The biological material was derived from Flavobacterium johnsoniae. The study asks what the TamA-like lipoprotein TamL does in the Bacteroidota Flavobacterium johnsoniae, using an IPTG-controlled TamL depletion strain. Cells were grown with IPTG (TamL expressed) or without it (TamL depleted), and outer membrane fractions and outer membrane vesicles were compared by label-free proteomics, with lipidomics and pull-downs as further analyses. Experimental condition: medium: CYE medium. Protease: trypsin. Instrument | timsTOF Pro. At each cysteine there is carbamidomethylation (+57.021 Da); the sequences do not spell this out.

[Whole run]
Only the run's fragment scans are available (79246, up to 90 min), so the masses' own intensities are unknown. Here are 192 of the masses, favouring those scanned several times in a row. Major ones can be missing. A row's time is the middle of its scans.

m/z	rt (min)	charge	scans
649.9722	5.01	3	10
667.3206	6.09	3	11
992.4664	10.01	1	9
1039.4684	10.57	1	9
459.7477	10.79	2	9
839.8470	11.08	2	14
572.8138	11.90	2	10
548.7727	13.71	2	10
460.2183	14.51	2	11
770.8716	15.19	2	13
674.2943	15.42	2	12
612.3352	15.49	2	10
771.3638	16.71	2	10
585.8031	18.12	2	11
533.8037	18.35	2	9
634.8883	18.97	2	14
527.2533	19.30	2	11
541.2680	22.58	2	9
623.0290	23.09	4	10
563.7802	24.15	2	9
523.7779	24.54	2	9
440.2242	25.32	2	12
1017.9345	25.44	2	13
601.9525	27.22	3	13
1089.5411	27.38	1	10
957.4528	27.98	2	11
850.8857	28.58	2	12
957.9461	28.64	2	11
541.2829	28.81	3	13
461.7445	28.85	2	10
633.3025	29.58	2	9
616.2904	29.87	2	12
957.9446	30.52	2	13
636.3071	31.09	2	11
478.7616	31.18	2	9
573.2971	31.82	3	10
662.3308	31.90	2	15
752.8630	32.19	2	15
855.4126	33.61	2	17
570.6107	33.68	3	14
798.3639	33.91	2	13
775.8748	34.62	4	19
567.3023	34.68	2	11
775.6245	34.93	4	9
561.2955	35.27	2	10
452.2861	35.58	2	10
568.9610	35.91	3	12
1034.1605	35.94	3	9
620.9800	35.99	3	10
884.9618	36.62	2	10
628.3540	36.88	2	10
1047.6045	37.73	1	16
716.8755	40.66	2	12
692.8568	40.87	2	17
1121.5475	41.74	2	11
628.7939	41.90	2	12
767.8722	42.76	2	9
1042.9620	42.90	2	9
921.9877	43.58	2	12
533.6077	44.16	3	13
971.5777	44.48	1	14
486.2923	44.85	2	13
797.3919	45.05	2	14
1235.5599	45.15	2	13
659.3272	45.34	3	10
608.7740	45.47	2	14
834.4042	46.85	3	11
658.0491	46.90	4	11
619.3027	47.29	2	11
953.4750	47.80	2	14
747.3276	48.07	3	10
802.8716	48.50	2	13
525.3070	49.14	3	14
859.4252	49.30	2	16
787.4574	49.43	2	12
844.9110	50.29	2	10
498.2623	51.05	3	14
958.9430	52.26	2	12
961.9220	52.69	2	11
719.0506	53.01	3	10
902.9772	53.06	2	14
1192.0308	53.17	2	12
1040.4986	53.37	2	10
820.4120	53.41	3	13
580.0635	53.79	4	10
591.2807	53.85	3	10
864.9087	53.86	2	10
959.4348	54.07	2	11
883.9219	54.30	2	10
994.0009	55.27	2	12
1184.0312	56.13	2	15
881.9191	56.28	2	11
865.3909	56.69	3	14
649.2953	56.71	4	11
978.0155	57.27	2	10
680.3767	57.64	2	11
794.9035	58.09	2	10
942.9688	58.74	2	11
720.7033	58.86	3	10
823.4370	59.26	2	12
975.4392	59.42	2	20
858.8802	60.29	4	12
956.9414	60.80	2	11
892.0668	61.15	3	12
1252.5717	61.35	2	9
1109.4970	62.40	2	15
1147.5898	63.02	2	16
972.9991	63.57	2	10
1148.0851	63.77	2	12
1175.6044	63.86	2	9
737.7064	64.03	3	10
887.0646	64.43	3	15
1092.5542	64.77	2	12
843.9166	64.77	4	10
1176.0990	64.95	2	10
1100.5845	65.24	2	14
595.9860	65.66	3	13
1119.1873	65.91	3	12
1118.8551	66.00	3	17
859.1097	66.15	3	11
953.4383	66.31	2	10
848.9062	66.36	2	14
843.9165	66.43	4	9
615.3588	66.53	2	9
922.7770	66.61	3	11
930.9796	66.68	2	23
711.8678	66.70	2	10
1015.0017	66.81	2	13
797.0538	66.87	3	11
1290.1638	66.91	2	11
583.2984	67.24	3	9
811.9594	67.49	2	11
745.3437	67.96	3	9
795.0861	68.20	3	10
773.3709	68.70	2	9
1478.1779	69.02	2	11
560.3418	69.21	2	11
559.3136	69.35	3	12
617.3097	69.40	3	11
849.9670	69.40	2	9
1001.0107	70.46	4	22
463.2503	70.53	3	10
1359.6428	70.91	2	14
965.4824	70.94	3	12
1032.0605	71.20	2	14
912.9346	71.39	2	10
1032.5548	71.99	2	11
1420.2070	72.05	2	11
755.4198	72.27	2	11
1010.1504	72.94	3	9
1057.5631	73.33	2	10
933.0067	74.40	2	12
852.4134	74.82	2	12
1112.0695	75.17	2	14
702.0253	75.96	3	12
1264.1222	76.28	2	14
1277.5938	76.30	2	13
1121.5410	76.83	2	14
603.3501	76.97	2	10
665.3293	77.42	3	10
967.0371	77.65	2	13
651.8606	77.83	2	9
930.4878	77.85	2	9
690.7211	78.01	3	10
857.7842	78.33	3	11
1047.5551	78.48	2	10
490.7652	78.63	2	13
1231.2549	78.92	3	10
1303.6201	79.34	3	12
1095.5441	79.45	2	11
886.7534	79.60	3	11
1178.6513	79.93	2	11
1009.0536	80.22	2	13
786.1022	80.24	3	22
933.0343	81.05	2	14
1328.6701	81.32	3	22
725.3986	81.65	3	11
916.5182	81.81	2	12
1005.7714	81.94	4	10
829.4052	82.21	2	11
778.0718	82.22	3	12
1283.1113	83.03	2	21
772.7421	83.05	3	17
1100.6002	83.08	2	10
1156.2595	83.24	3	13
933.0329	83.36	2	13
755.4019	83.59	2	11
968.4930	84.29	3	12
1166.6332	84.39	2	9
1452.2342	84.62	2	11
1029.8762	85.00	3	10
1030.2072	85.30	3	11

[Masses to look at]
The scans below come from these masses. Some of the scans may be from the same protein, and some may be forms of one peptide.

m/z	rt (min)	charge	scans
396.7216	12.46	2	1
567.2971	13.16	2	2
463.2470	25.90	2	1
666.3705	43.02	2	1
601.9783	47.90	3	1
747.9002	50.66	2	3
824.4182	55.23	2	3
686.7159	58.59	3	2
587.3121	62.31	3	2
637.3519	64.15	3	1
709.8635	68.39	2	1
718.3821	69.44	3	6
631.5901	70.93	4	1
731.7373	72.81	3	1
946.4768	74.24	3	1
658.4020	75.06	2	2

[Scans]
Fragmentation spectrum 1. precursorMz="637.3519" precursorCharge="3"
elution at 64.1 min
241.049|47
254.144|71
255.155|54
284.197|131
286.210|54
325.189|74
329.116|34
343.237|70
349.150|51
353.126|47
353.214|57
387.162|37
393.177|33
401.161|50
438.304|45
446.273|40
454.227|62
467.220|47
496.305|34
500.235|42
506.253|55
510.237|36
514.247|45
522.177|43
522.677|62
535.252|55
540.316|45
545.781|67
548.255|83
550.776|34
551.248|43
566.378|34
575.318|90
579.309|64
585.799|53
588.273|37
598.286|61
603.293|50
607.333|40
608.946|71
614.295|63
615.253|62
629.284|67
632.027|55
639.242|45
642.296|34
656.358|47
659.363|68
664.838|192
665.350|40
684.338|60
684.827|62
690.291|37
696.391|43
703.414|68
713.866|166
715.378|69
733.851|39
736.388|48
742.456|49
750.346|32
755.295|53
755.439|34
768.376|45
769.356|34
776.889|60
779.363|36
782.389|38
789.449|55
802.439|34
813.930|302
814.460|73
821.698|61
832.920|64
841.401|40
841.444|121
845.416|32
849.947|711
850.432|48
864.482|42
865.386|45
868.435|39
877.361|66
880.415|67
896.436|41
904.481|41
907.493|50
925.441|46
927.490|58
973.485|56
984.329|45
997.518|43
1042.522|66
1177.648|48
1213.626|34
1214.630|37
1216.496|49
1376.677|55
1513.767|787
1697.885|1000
Call: VIALSVDGLDSHKEWIK (prob. 99%)
Labelled peaks: 284.197 b3, 446.273 y3, 575.318 y4, 659.363 b13-18(2+), 703.414 y5, 713.866 y12(2+), 755.439 b8, 813.930 y14(2+), 1042.522 y8, 1513.767 y13, 1697.885 y15

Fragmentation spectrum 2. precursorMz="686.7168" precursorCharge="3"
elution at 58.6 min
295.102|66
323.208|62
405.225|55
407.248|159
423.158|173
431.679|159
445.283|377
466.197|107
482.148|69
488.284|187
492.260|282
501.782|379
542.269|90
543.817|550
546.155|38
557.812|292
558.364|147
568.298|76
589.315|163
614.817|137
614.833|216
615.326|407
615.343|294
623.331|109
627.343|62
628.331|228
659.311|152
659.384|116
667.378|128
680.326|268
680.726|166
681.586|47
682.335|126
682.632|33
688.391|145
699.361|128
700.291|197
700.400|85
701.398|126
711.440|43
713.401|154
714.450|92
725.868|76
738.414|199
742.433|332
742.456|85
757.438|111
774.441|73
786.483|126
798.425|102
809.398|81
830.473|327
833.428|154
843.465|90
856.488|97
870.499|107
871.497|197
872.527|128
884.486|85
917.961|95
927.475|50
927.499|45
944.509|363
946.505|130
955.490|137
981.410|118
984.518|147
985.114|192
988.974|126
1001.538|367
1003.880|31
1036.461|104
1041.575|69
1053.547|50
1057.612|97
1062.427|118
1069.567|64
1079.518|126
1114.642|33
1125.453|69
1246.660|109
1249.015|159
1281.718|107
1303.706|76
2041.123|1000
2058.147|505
Call: KKGDTVLAGMINGNTIAQVK (prob. 90%)
Labelled peaks: 407.248 b8(2+), 445.283 y4, 557.812 b11(2+), 558.364 y5, 614.817 y12-17(2+), 614.833 b12(2+), 623.331 y12(2+), 680.726 precursor-18(3+), 714.450 a7, 742.456 b7, 798.425 b16-18(2+), 830.473 y8, 870.499 b9, 927.499 y9-17, 944.509 y9, 984.518 b10-17, 1001.538 b10, 1057.612 y10, 1114.642 b11, 2058.147 precursor

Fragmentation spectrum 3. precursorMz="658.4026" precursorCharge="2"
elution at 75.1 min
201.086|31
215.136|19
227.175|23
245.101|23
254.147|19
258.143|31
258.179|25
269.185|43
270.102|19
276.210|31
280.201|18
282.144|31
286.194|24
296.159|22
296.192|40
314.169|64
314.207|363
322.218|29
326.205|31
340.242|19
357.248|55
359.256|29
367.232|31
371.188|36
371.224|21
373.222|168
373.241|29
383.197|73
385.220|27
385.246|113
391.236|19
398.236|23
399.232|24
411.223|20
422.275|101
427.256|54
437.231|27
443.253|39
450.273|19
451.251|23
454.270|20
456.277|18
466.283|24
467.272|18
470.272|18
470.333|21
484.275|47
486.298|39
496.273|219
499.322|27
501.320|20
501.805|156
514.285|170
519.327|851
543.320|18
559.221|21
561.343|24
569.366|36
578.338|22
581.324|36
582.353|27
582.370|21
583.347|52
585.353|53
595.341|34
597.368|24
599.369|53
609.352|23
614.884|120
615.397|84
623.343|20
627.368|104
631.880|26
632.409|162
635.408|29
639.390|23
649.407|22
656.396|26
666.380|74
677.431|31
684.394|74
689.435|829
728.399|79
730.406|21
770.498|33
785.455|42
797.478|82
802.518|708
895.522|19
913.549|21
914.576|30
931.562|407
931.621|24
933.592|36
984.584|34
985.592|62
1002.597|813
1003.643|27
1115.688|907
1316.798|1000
Call: SLLAELGLPFKK (prob. 99%)
Labelled peaks: 201.086 internal AE, 227.175 internal LL, 258.179 y2-17, 296.159 internal LAE-18, 296.192 b3-18, 314.169 internal LAE, 314.207 b3, 357.248 a4, 367.232 b4-18, 373.222 internal PFK, 385.246 b4, 422.275 y3, 427.256 internal LLAE, 466.283 y8(2+), 496.273 b5-18, 501.320 y4-18, 501.805 y9(2+), 514.285 b5, 519.327 y4, 585.353 b11(2+), 609.352 b6-18, 614.884 y11(2+), 615.397 y5-17, 627.368 b6, 632.409 y5, 649.407 precursor-18(2+), 656.396 a7, 666.380 b7-18, 684.394 b7, 689.435 y6, 797.478 b8, 802.518 y7, 913.549 y8-18, 931.562 y8, 984.584 y9-18, 1002.597 y9, 1115.688 y10

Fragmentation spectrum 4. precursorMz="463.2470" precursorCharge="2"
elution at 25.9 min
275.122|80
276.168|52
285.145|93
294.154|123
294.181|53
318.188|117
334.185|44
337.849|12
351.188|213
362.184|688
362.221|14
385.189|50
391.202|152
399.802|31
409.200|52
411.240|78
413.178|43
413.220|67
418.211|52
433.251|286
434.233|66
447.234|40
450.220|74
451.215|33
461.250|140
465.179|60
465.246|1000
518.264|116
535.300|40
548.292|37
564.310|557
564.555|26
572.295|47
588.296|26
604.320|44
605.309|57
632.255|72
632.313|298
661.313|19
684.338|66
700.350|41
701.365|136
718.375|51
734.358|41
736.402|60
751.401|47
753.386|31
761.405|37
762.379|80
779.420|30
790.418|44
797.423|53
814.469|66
Call: (-18.01)-ELHVGNFK (prob. 90%)
Labelled peaks: 276.168 y2-18, 294.154 internal HVG, 294.181 y2, 334.185 a3, 351.188 y6(2+), 362.184 b3, 391.202 y3-17, 433.251 a4, 447.234 y4-18, 461.250 b4, 465.246 y4, 518.264 b5, 564.310 y5, 604.320 a6, 632.313 b6, 684.338 y6-17, 701.365 y6, 797.423 y7-17, 814.469 y7

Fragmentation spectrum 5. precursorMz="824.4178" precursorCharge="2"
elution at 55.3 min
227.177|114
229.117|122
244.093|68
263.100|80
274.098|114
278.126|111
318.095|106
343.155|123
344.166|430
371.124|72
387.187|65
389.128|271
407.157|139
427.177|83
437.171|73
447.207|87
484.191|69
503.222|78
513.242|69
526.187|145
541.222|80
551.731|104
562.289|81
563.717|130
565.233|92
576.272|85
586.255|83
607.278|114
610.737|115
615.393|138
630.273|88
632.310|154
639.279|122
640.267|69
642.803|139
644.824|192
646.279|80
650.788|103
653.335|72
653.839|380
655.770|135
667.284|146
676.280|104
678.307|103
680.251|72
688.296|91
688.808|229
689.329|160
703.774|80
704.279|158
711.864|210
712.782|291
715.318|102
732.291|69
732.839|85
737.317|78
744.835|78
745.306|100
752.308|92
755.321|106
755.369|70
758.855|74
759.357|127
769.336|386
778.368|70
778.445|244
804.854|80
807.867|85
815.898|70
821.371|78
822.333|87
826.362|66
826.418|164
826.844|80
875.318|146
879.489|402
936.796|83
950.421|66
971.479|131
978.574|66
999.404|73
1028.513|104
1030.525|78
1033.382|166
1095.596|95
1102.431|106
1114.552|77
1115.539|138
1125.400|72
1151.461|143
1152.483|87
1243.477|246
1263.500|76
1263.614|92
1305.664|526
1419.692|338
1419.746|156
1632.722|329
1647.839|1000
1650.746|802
Call: VENPDDVTYQNIIK (prob. 90%)
Labelled peaks: 229.117 b2, 343.155 b3, 615.393 y5, 644.824 y11-17(2+), 653.335 y11(2+), 752.308 b7-17, 769.336 b7, 778.445 y6, 815.898 precursor-17(2+), 879.489 y7, 978.574 y8, 1305.664 y11, 1419.692 y12

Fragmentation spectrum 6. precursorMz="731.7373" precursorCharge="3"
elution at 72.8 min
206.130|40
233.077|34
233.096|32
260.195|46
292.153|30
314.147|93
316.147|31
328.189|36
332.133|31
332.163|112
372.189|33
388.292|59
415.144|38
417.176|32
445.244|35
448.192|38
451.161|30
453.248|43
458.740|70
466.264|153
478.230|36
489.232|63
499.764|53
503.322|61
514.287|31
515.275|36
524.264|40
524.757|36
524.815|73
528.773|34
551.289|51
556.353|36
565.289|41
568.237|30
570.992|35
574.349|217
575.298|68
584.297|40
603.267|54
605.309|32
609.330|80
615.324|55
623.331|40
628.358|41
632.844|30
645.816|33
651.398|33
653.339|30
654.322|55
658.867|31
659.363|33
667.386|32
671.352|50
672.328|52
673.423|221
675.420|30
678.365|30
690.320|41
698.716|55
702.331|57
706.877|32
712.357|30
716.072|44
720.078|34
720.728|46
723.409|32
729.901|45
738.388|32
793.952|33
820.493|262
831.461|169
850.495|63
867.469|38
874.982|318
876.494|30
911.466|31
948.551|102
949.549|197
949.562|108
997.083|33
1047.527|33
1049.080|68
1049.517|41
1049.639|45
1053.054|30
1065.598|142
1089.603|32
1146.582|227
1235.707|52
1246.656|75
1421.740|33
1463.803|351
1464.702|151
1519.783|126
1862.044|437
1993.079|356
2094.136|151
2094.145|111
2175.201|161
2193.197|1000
Call: VTMLSGDKTNVVQFVADKLK (prob. 99%)
Labelled peaks: 260.195 y2, 314.147 b3-18, 332.163 b3, 388.292 y3, 445.244 b4, 466.264 y8-17(2+), 503.322 y4, 524.264 b10(2+), 556.353 y5-18, 565.289 b11-17(2+), 574.349 y5, 623.331 b12(2+), 673.423 y6, 678.365 b13-18(2+), 698.716 y19(3+), 793.952 y14-18(2+), 820.493 y7, 831.461 y15(2+), 874.982 y16(2+), 948.551 y8, 949.562 y8+i, 1047.527 b10, 1146.582 b11, 1862.044 y17, 1993.079 y18, 2094.136 y19, 2193.197 precursor

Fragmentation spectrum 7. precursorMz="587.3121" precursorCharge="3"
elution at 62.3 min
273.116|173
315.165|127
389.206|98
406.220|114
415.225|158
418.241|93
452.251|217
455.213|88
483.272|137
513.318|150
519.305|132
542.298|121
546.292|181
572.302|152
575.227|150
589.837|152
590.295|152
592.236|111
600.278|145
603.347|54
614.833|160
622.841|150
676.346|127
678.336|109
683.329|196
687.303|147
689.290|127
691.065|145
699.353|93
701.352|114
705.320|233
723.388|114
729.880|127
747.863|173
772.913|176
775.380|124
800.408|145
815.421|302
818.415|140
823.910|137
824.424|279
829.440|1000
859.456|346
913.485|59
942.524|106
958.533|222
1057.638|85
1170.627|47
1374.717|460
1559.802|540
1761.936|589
Call: ISNAFGDLLPEDKVNK (prob. 99%)
Labelled peaks: 315.165 b3, 406.220 y7-18(2+), 415.225 y7(2+), 455.213 internal LPED, 519.305 y9-18(2+), 590.295 b6, 603.347 y5, 687.303 b7-18, 705.320 b7, 723.388 y13(2+), 800.408 b8-18, 815.421 y15-17(2+), 818.415 b8, 823.910 y15(2+), 829.440 y7, 913.485 b9-18, 942.524 y8, 1170.627 y10, 1374.717 y12, 1559.802 y14

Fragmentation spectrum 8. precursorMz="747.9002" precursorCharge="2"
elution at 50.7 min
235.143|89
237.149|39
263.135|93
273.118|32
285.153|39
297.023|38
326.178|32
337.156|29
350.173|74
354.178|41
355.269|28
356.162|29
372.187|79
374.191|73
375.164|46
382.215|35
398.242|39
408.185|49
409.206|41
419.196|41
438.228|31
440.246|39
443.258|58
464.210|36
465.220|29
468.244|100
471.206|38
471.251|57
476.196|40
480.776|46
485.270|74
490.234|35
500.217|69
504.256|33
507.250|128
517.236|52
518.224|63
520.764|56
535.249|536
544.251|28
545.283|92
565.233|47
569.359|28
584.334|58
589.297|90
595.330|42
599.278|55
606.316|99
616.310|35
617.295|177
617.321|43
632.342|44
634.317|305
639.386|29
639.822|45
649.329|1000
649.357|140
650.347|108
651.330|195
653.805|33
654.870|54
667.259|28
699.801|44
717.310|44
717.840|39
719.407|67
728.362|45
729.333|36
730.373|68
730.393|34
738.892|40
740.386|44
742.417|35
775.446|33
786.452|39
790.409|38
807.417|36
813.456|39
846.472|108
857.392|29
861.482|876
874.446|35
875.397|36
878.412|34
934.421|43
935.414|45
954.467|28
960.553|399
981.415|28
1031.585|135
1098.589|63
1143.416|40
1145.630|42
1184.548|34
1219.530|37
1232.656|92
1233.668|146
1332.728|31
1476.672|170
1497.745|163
Call: YVSNAVIVPNYGAK (prob. 99%)
Labelled peaks: 235.143 a2, 263.135 b2, 273.118 internal SNA, 285.153 internal NAV, 350.173 b3, 372.187 internal VSNA, 375.164 internal PNY, 438.228 y4, 464.210 b4, 480.776 y9(2+), 517.236 b5-18, 518.224 b5-17, 535.249 b5, 616.310 b6-18, 617.295 b6-17, 634.317 b6, 649.329 y6, 730.373 b7-17, 738.892 precursor-18(2+), 846.472 b8, 861.482 y8, 960.553 y9, 1031.585 y10, 1145.630 y11, 1232.656 y12

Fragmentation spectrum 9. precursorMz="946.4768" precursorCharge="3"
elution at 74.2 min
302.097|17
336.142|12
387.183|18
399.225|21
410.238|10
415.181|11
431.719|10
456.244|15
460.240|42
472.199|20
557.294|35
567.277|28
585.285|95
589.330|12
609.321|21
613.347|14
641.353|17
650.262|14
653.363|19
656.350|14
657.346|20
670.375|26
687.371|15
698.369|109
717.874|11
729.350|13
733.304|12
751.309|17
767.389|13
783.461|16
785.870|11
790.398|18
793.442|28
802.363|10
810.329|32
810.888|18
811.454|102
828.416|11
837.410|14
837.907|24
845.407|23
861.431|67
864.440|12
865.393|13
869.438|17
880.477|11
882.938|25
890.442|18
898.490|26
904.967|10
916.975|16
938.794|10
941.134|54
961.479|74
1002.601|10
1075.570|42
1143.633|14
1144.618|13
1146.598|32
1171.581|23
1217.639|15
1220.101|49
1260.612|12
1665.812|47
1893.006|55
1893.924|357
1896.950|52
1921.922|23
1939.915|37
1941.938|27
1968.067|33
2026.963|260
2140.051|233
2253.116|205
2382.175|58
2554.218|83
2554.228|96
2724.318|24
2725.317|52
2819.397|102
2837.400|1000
Call: LGLDGELLSDSASFNTAALTGESKPDTK (prob. 99%)
Labelled peaks: 302.097 internal DGE, 399.225 b4, 415.181 internal LDGE, 456.244 b5, 460.240 y4, 557.294 a6, 567.277 b6-18, 585.285 b6, 609.321 y12(2+), 657.346 y6-18, 670.375 a7, 698.369 b7, 783.461 a8, 790.398 y15(2+), 793.442 b8-18, 811.454 b8, 861.431 y8, 869.438 y17(2+), 880.477 b9-18, 898.490 b9, 1075.570 y10, 1146.598 y11, 1171.581 b12, 1217.639 y12, 1220.101 y24(2+), 1921.922 y19-18, 1939.915 y19, 2026.963 y20, 2140.051 y21, 2253.116 y22, 2382.175 y23, 2554.218 y25, 2724.318 y27, 2725.317 y27+i, 2837.400 precursor

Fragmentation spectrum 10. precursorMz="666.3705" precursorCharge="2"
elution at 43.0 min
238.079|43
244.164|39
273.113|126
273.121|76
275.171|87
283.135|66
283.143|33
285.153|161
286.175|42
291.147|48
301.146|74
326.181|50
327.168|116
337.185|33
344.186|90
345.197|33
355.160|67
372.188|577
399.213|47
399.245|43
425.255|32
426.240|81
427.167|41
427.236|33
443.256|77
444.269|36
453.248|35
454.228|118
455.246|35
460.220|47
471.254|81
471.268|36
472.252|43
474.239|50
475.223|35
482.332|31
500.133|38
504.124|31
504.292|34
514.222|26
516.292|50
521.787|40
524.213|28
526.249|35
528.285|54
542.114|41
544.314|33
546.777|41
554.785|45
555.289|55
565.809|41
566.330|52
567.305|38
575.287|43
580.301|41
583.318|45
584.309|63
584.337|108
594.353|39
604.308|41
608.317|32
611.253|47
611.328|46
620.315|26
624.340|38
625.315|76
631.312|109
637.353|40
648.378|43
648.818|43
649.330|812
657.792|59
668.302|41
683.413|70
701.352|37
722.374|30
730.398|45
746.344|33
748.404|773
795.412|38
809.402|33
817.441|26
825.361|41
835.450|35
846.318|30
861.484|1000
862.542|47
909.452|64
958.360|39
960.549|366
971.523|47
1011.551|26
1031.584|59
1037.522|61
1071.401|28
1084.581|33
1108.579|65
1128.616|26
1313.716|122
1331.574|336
Relative to scan 8, this peptide measures about 163.06 Da lighter. Shared peaks include that scan's y6, y8, y9 and y10. Shifted by that mass: scan 8's b4 to 301.146 (b3 here), b5 to 372.188 (b4 here), b6 to 471.254 (b5 here), b8 to 683.413 (b7 here), y4 to 275.171 (y3 here).
Call: VSNAVIVPNYGAK (prob. 99%)
Labelled peaks: 273.121 internal SNA, 275.171 y3, 283.143 b3-18, 285.153 internal NAV, 301.146 b3, 355.160 b4-17, 372.188 b4, 453.248 b5-18, 454.228 b5-17, 471.254 b5, 516.292 y10(2+), 566.330 b6-18, 567.305 b6-17, 584.337 b6, 608.317 y12-17(2+), 649.330 y6, 683.413 b7, 748.404 y7, 861.484 y8, 960.549 y9, 1031.584 y10, 1128.616 y11-17

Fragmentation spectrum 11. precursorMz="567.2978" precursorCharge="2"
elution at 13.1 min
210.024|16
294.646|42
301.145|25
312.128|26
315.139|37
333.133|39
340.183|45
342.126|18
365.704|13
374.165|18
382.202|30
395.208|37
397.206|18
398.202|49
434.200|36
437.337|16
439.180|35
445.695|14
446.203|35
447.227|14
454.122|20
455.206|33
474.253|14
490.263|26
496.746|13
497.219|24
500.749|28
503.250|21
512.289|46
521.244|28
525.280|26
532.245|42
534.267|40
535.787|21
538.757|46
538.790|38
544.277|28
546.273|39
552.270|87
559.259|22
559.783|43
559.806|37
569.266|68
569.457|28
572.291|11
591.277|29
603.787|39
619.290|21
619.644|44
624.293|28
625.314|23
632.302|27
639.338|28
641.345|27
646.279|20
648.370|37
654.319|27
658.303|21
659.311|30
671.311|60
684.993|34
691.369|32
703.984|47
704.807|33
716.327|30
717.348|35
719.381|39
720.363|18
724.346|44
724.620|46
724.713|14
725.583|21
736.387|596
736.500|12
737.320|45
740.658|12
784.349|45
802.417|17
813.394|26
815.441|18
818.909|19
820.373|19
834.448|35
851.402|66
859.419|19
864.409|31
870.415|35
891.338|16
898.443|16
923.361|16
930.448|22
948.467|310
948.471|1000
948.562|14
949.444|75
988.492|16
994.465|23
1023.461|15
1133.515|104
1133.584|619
Call: GKPDPEIYSK (prob. 99%)
Labelled peaks: 342.126 internal DPE, 397.206 y3, 398.202 b4, 439.180 internal PDPE, 503.250 internal PEIY, 538.790 y9(2+), 624.293 b6, 639.338 y5, 719.381 b7-18, 720.363 b7-17, 736.387 y6, 851.402 y7, 930.448 y8-18, 948.467 y8, 1133.584 precursor

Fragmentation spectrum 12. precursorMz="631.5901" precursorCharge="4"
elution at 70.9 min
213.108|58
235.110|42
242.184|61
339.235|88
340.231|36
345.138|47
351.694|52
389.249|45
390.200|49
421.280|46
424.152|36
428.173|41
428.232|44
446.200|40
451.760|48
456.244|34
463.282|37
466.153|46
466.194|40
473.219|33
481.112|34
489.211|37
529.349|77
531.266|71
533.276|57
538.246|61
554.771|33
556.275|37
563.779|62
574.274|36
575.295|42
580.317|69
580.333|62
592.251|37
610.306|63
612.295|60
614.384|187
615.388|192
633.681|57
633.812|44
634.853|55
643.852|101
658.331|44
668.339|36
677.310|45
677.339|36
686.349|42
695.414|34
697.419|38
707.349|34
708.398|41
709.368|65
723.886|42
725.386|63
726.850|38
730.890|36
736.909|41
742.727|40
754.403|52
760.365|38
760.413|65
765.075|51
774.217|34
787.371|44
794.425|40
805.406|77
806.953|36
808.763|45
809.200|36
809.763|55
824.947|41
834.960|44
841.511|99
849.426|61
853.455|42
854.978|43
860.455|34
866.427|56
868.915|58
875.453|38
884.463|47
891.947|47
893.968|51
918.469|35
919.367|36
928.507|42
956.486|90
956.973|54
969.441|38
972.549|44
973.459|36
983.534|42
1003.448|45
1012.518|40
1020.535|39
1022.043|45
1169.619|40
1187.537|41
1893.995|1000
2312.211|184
Call: VISALKEEFGYTNVMQVPKLEK (prob. 90%)
Labelled peaks: 614.384 y5, 634.853 y11-18(2+), 643.852 y11(2+), 725.386 y12(2+), 808.763 y21(3+), 841.511 y7, 853.455 b8-17, 891.947 y15(2+), 956.486 y16(2+), 972.549 y8, 1020.535 y17(2+)

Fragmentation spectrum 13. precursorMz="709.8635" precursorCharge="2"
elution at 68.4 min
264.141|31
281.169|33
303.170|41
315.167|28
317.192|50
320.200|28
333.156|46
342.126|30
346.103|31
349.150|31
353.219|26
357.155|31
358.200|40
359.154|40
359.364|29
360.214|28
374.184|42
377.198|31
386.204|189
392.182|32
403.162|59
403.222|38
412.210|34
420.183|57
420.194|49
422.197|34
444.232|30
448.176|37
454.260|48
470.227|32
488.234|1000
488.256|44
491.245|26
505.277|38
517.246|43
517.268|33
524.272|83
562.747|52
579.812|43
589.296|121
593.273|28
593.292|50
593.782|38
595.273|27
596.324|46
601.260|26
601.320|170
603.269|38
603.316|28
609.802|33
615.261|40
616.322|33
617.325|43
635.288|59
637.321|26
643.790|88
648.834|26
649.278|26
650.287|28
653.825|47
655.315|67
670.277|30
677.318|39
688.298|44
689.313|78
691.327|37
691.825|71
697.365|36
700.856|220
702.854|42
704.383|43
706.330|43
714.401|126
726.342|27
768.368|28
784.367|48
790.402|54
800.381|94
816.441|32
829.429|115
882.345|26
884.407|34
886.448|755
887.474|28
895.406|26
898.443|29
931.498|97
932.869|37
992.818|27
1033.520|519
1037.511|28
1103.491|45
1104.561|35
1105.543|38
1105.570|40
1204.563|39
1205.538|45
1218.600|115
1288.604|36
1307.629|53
Against scan 7, this peptide measures about 341.20 Da lighter. Shared peaks include that scan's b3. Moved by the same mass: that scan's y7 to 488.234 (y4 here), y8 to 601.320 (y5 here), y10 to 829.429 (y7 here), y12 to 1033.520 (y9 here), y14 to 1218.600 (y11 here).
Call: ISNAFGDLLPEDK (prob. 99%)
Labelled peaks: 315.167 b3, 333.156 internal NAF, 386.204 b4, 470.227 y4-18, 488.234 y4, 517.268 y9(2+), 601.320 y5, 609.802 y11(2+), 688.298 b7-17, 697.365 y6-17, 700.856 precursor-18(2+), 714.401 y6, 800.381 b8-18, 829.429 y7, 886.448 y8, 931.498 b9, 1033.520 y9, 1104.561 y10, 1105.570 y10+i, 1218.600 y11, 1288.604 y12-17

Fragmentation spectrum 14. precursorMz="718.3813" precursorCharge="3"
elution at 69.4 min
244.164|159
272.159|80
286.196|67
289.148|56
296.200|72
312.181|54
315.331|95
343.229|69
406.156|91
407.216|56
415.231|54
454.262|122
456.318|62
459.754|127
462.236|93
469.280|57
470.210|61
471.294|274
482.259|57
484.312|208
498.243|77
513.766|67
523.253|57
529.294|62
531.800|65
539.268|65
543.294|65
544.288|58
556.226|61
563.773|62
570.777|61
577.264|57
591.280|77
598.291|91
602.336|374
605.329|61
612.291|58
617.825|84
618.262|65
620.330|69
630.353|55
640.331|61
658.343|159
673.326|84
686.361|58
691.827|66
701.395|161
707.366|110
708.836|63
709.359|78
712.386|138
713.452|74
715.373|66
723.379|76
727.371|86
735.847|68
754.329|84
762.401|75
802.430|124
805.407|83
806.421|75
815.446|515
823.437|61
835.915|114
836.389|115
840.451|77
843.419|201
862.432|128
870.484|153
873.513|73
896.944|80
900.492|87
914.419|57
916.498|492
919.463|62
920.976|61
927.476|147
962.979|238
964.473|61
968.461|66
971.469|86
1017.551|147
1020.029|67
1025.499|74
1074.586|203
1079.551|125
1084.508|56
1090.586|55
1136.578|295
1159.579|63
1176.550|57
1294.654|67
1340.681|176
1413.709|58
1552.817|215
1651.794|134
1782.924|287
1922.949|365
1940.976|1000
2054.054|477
Call: VISALKEEFGYTNVMQVPK (prob. 99%)
Labelled peaks: 244.164 y2, 272.159 internal ISA, 343.229 y3, 454.262 y4-17, 456.318 a5, 471.294 y4, 484.312 b5, 602.336 y5, 701.395 y6, 712.386 precursor-18(3+), 815.446 y7, 870.484 b8, 896.944 b16-18(2+), 916.498 y8, 927.476 y16(2+), 1017.551 b9, 1074.586 b10, 1079.551 y9, 1136.578 y10, 1651.794 y14-18, 1782.924 y15, 1922.949 y17-18, 1940.976 y17, 2054.054 y18

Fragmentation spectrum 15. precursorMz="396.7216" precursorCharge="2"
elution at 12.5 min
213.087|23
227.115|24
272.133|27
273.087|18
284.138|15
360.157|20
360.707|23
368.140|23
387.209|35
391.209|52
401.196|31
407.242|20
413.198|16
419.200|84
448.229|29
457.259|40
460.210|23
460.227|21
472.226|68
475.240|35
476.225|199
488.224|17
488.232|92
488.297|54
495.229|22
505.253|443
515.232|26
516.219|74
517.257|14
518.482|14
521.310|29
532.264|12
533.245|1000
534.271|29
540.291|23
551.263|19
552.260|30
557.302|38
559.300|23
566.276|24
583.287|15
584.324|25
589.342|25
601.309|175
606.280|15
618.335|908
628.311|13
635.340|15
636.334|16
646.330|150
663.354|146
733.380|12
Call: RDFGGIK (prob. 99%)
Labelled peaks: 272.133 b2, 391.209 a3, 401.196 b3-18, 419.200 b3, 448.229 a4, 476.225 b4, 505.253 a5, 515.232 b5-18, 516.219 b5-17, 521.310 y5, 533.245 b5, 618.335 a6, 636.334 y6, 646.330 b6

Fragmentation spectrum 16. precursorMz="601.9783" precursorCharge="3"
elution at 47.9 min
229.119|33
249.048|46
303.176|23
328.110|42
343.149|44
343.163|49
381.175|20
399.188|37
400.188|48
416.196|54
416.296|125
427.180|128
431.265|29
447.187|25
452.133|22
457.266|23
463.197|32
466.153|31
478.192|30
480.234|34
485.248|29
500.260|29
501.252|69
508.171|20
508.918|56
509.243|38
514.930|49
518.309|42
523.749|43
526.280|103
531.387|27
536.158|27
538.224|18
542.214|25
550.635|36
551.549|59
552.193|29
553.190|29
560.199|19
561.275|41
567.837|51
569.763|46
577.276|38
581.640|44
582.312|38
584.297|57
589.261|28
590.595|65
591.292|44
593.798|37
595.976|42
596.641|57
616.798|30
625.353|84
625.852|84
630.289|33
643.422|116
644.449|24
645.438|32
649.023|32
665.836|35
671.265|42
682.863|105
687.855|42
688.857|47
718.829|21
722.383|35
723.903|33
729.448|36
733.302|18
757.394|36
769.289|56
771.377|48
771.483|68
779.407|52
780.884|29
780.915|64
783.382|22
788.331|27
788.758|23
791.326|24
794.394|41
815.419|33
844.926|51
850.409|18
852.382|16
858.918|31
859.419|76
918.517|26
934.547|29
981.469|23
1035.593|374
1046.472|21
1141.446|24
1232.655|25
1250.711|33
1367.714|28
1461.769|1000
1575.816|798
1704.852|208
Relative to scan 5, the neutral mass is about 156.09 Da heavier. Recurring here: that scan's b2 and b3. Shifted by that mass: that scan's y5 to 771.483 (y6 here), y6 to 934.547 (y7 here), y7 to 1035.593 (y8 here), y11 to 1461.769 (y12 here), y12 to 1575.816 (y13 here).
Call: VENPDDVTYQNIIKR (prob. 99%)
Labelled peaks: 229.119 b2, 343.163 b3, 416.296 y3, 427.180 internal PDDV, 518.309 y8(2+), 538.224 b5-17, 567.837 y9(2+), 595.976 precursor-18(3+), 625.353 y10(2+), 625.852 y10(2+)+i, 643.422 y5, 682.863 y11(2+), 722.383 y12-18(2+), 771.483 y6, 779.407 y13-18(2+), 815.419 b14(2+), 852.382 b8-18, 934.547 y7, 1035.593 y8, 1232.655 y10-17, 1461.769 y12, 1575.816 y13, 1704.852 y14

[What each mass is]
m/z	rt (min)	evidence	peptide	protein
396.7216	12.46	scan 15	RDFGGIK	rplE
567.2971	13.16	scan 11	GKPDPEIYSK	HAD-superfamily hydrolase, subfamily IA, variant 3 (A5FN28)
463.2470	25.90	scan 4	(-18.01)-ELHVGNFK	P-type Zn(2+) transporter (A5FEL0)
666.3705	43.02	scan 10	VSNAVIVPNYGAK	Ferredoxin subunit of nitrite reductase or a ring-hydroxylating dioxygenase (A0A1M5GBM2)
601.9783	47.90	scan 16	VENPDDVTYQNIIKR	HAD-superfamily hydrolase, subfamily IA, variant 3 (A5FN28)
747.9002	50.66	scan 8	YVSNAVIVPNYGAK	Ferredoxin subunit of nitrite reductase or a ring-hydroxylating dioxygenase (A0A1M5GBM2)
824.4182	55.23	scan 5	VENPDDVTYQNIIK	HAD-superfamily hydrolase, subfamily IA, variant 3 (A5FN28)
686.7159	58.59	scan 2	KKGDTVLAGMINGNTIAQVK	P-type Zn(2+) transporter (A5FEL0)
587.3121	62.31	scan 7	ISNAFGDLLPEDKVNK	P-type Zn(2+) transporter (A5FEL0)
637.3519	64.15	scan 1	VIALSVDGLDSHKEWIK	Alkyl hydroperoxide reductase subunit AhpC (Peroxiredoxin) (A0A1M5JLQ9)
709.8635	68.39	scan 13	ISNAFGDLLPEDK	P-type Zn(2+) transporter (A5FEL0)
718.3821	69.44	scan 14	VISALKEEFGYTNVMQVPK	rplE
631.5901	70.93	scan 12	VISALKEEFGYTNVMQVPKLEK	rplE
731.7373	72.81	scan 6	VTMLSGDKTNVVQFVADKLK	P-type Zn(2+) transporter (A5FEL0)
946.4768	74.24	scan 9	LGLDGELLSDSASFNTAALTGESKPDTK	P-type Zn(2+) transporter (A5FEL0)
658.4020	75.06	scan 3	SLLAELGLPFKK	rplE

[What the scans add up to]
- Scans 2, 4, 6, 7, 9 and 13: 6 peptides of P-type Zn(2+) transporter (Fjoh_3344, A5FEL0). These scans cover residues 197-244, 442-449 and 506-541 of its 663 residues.
- Scans 3, 12, 14 and 15: 4 peptides of Large ribosomal subunit protein uL5 (rplE, A5FMY8). These scans cover residues 15-36, 115-121 and 171-182 of its 183 residues.
- Scans 5, 11 and 16: 3 peptides of HAD-superfamily hydrolase, subfamily IA, variant 3 (Fjoh_0350, A5FN28). These scans cover residues 143-152 and 187-201 of its 208 residues.
- Scans 8 and 10: 2 peptides of Ferredoxin subunit of nitrite reductase or a ring-hydroxylating dioxygenase (SAMN05444388_101341, A0A1M5GBM2). These scans cover residues 50-63 of its 137 residues.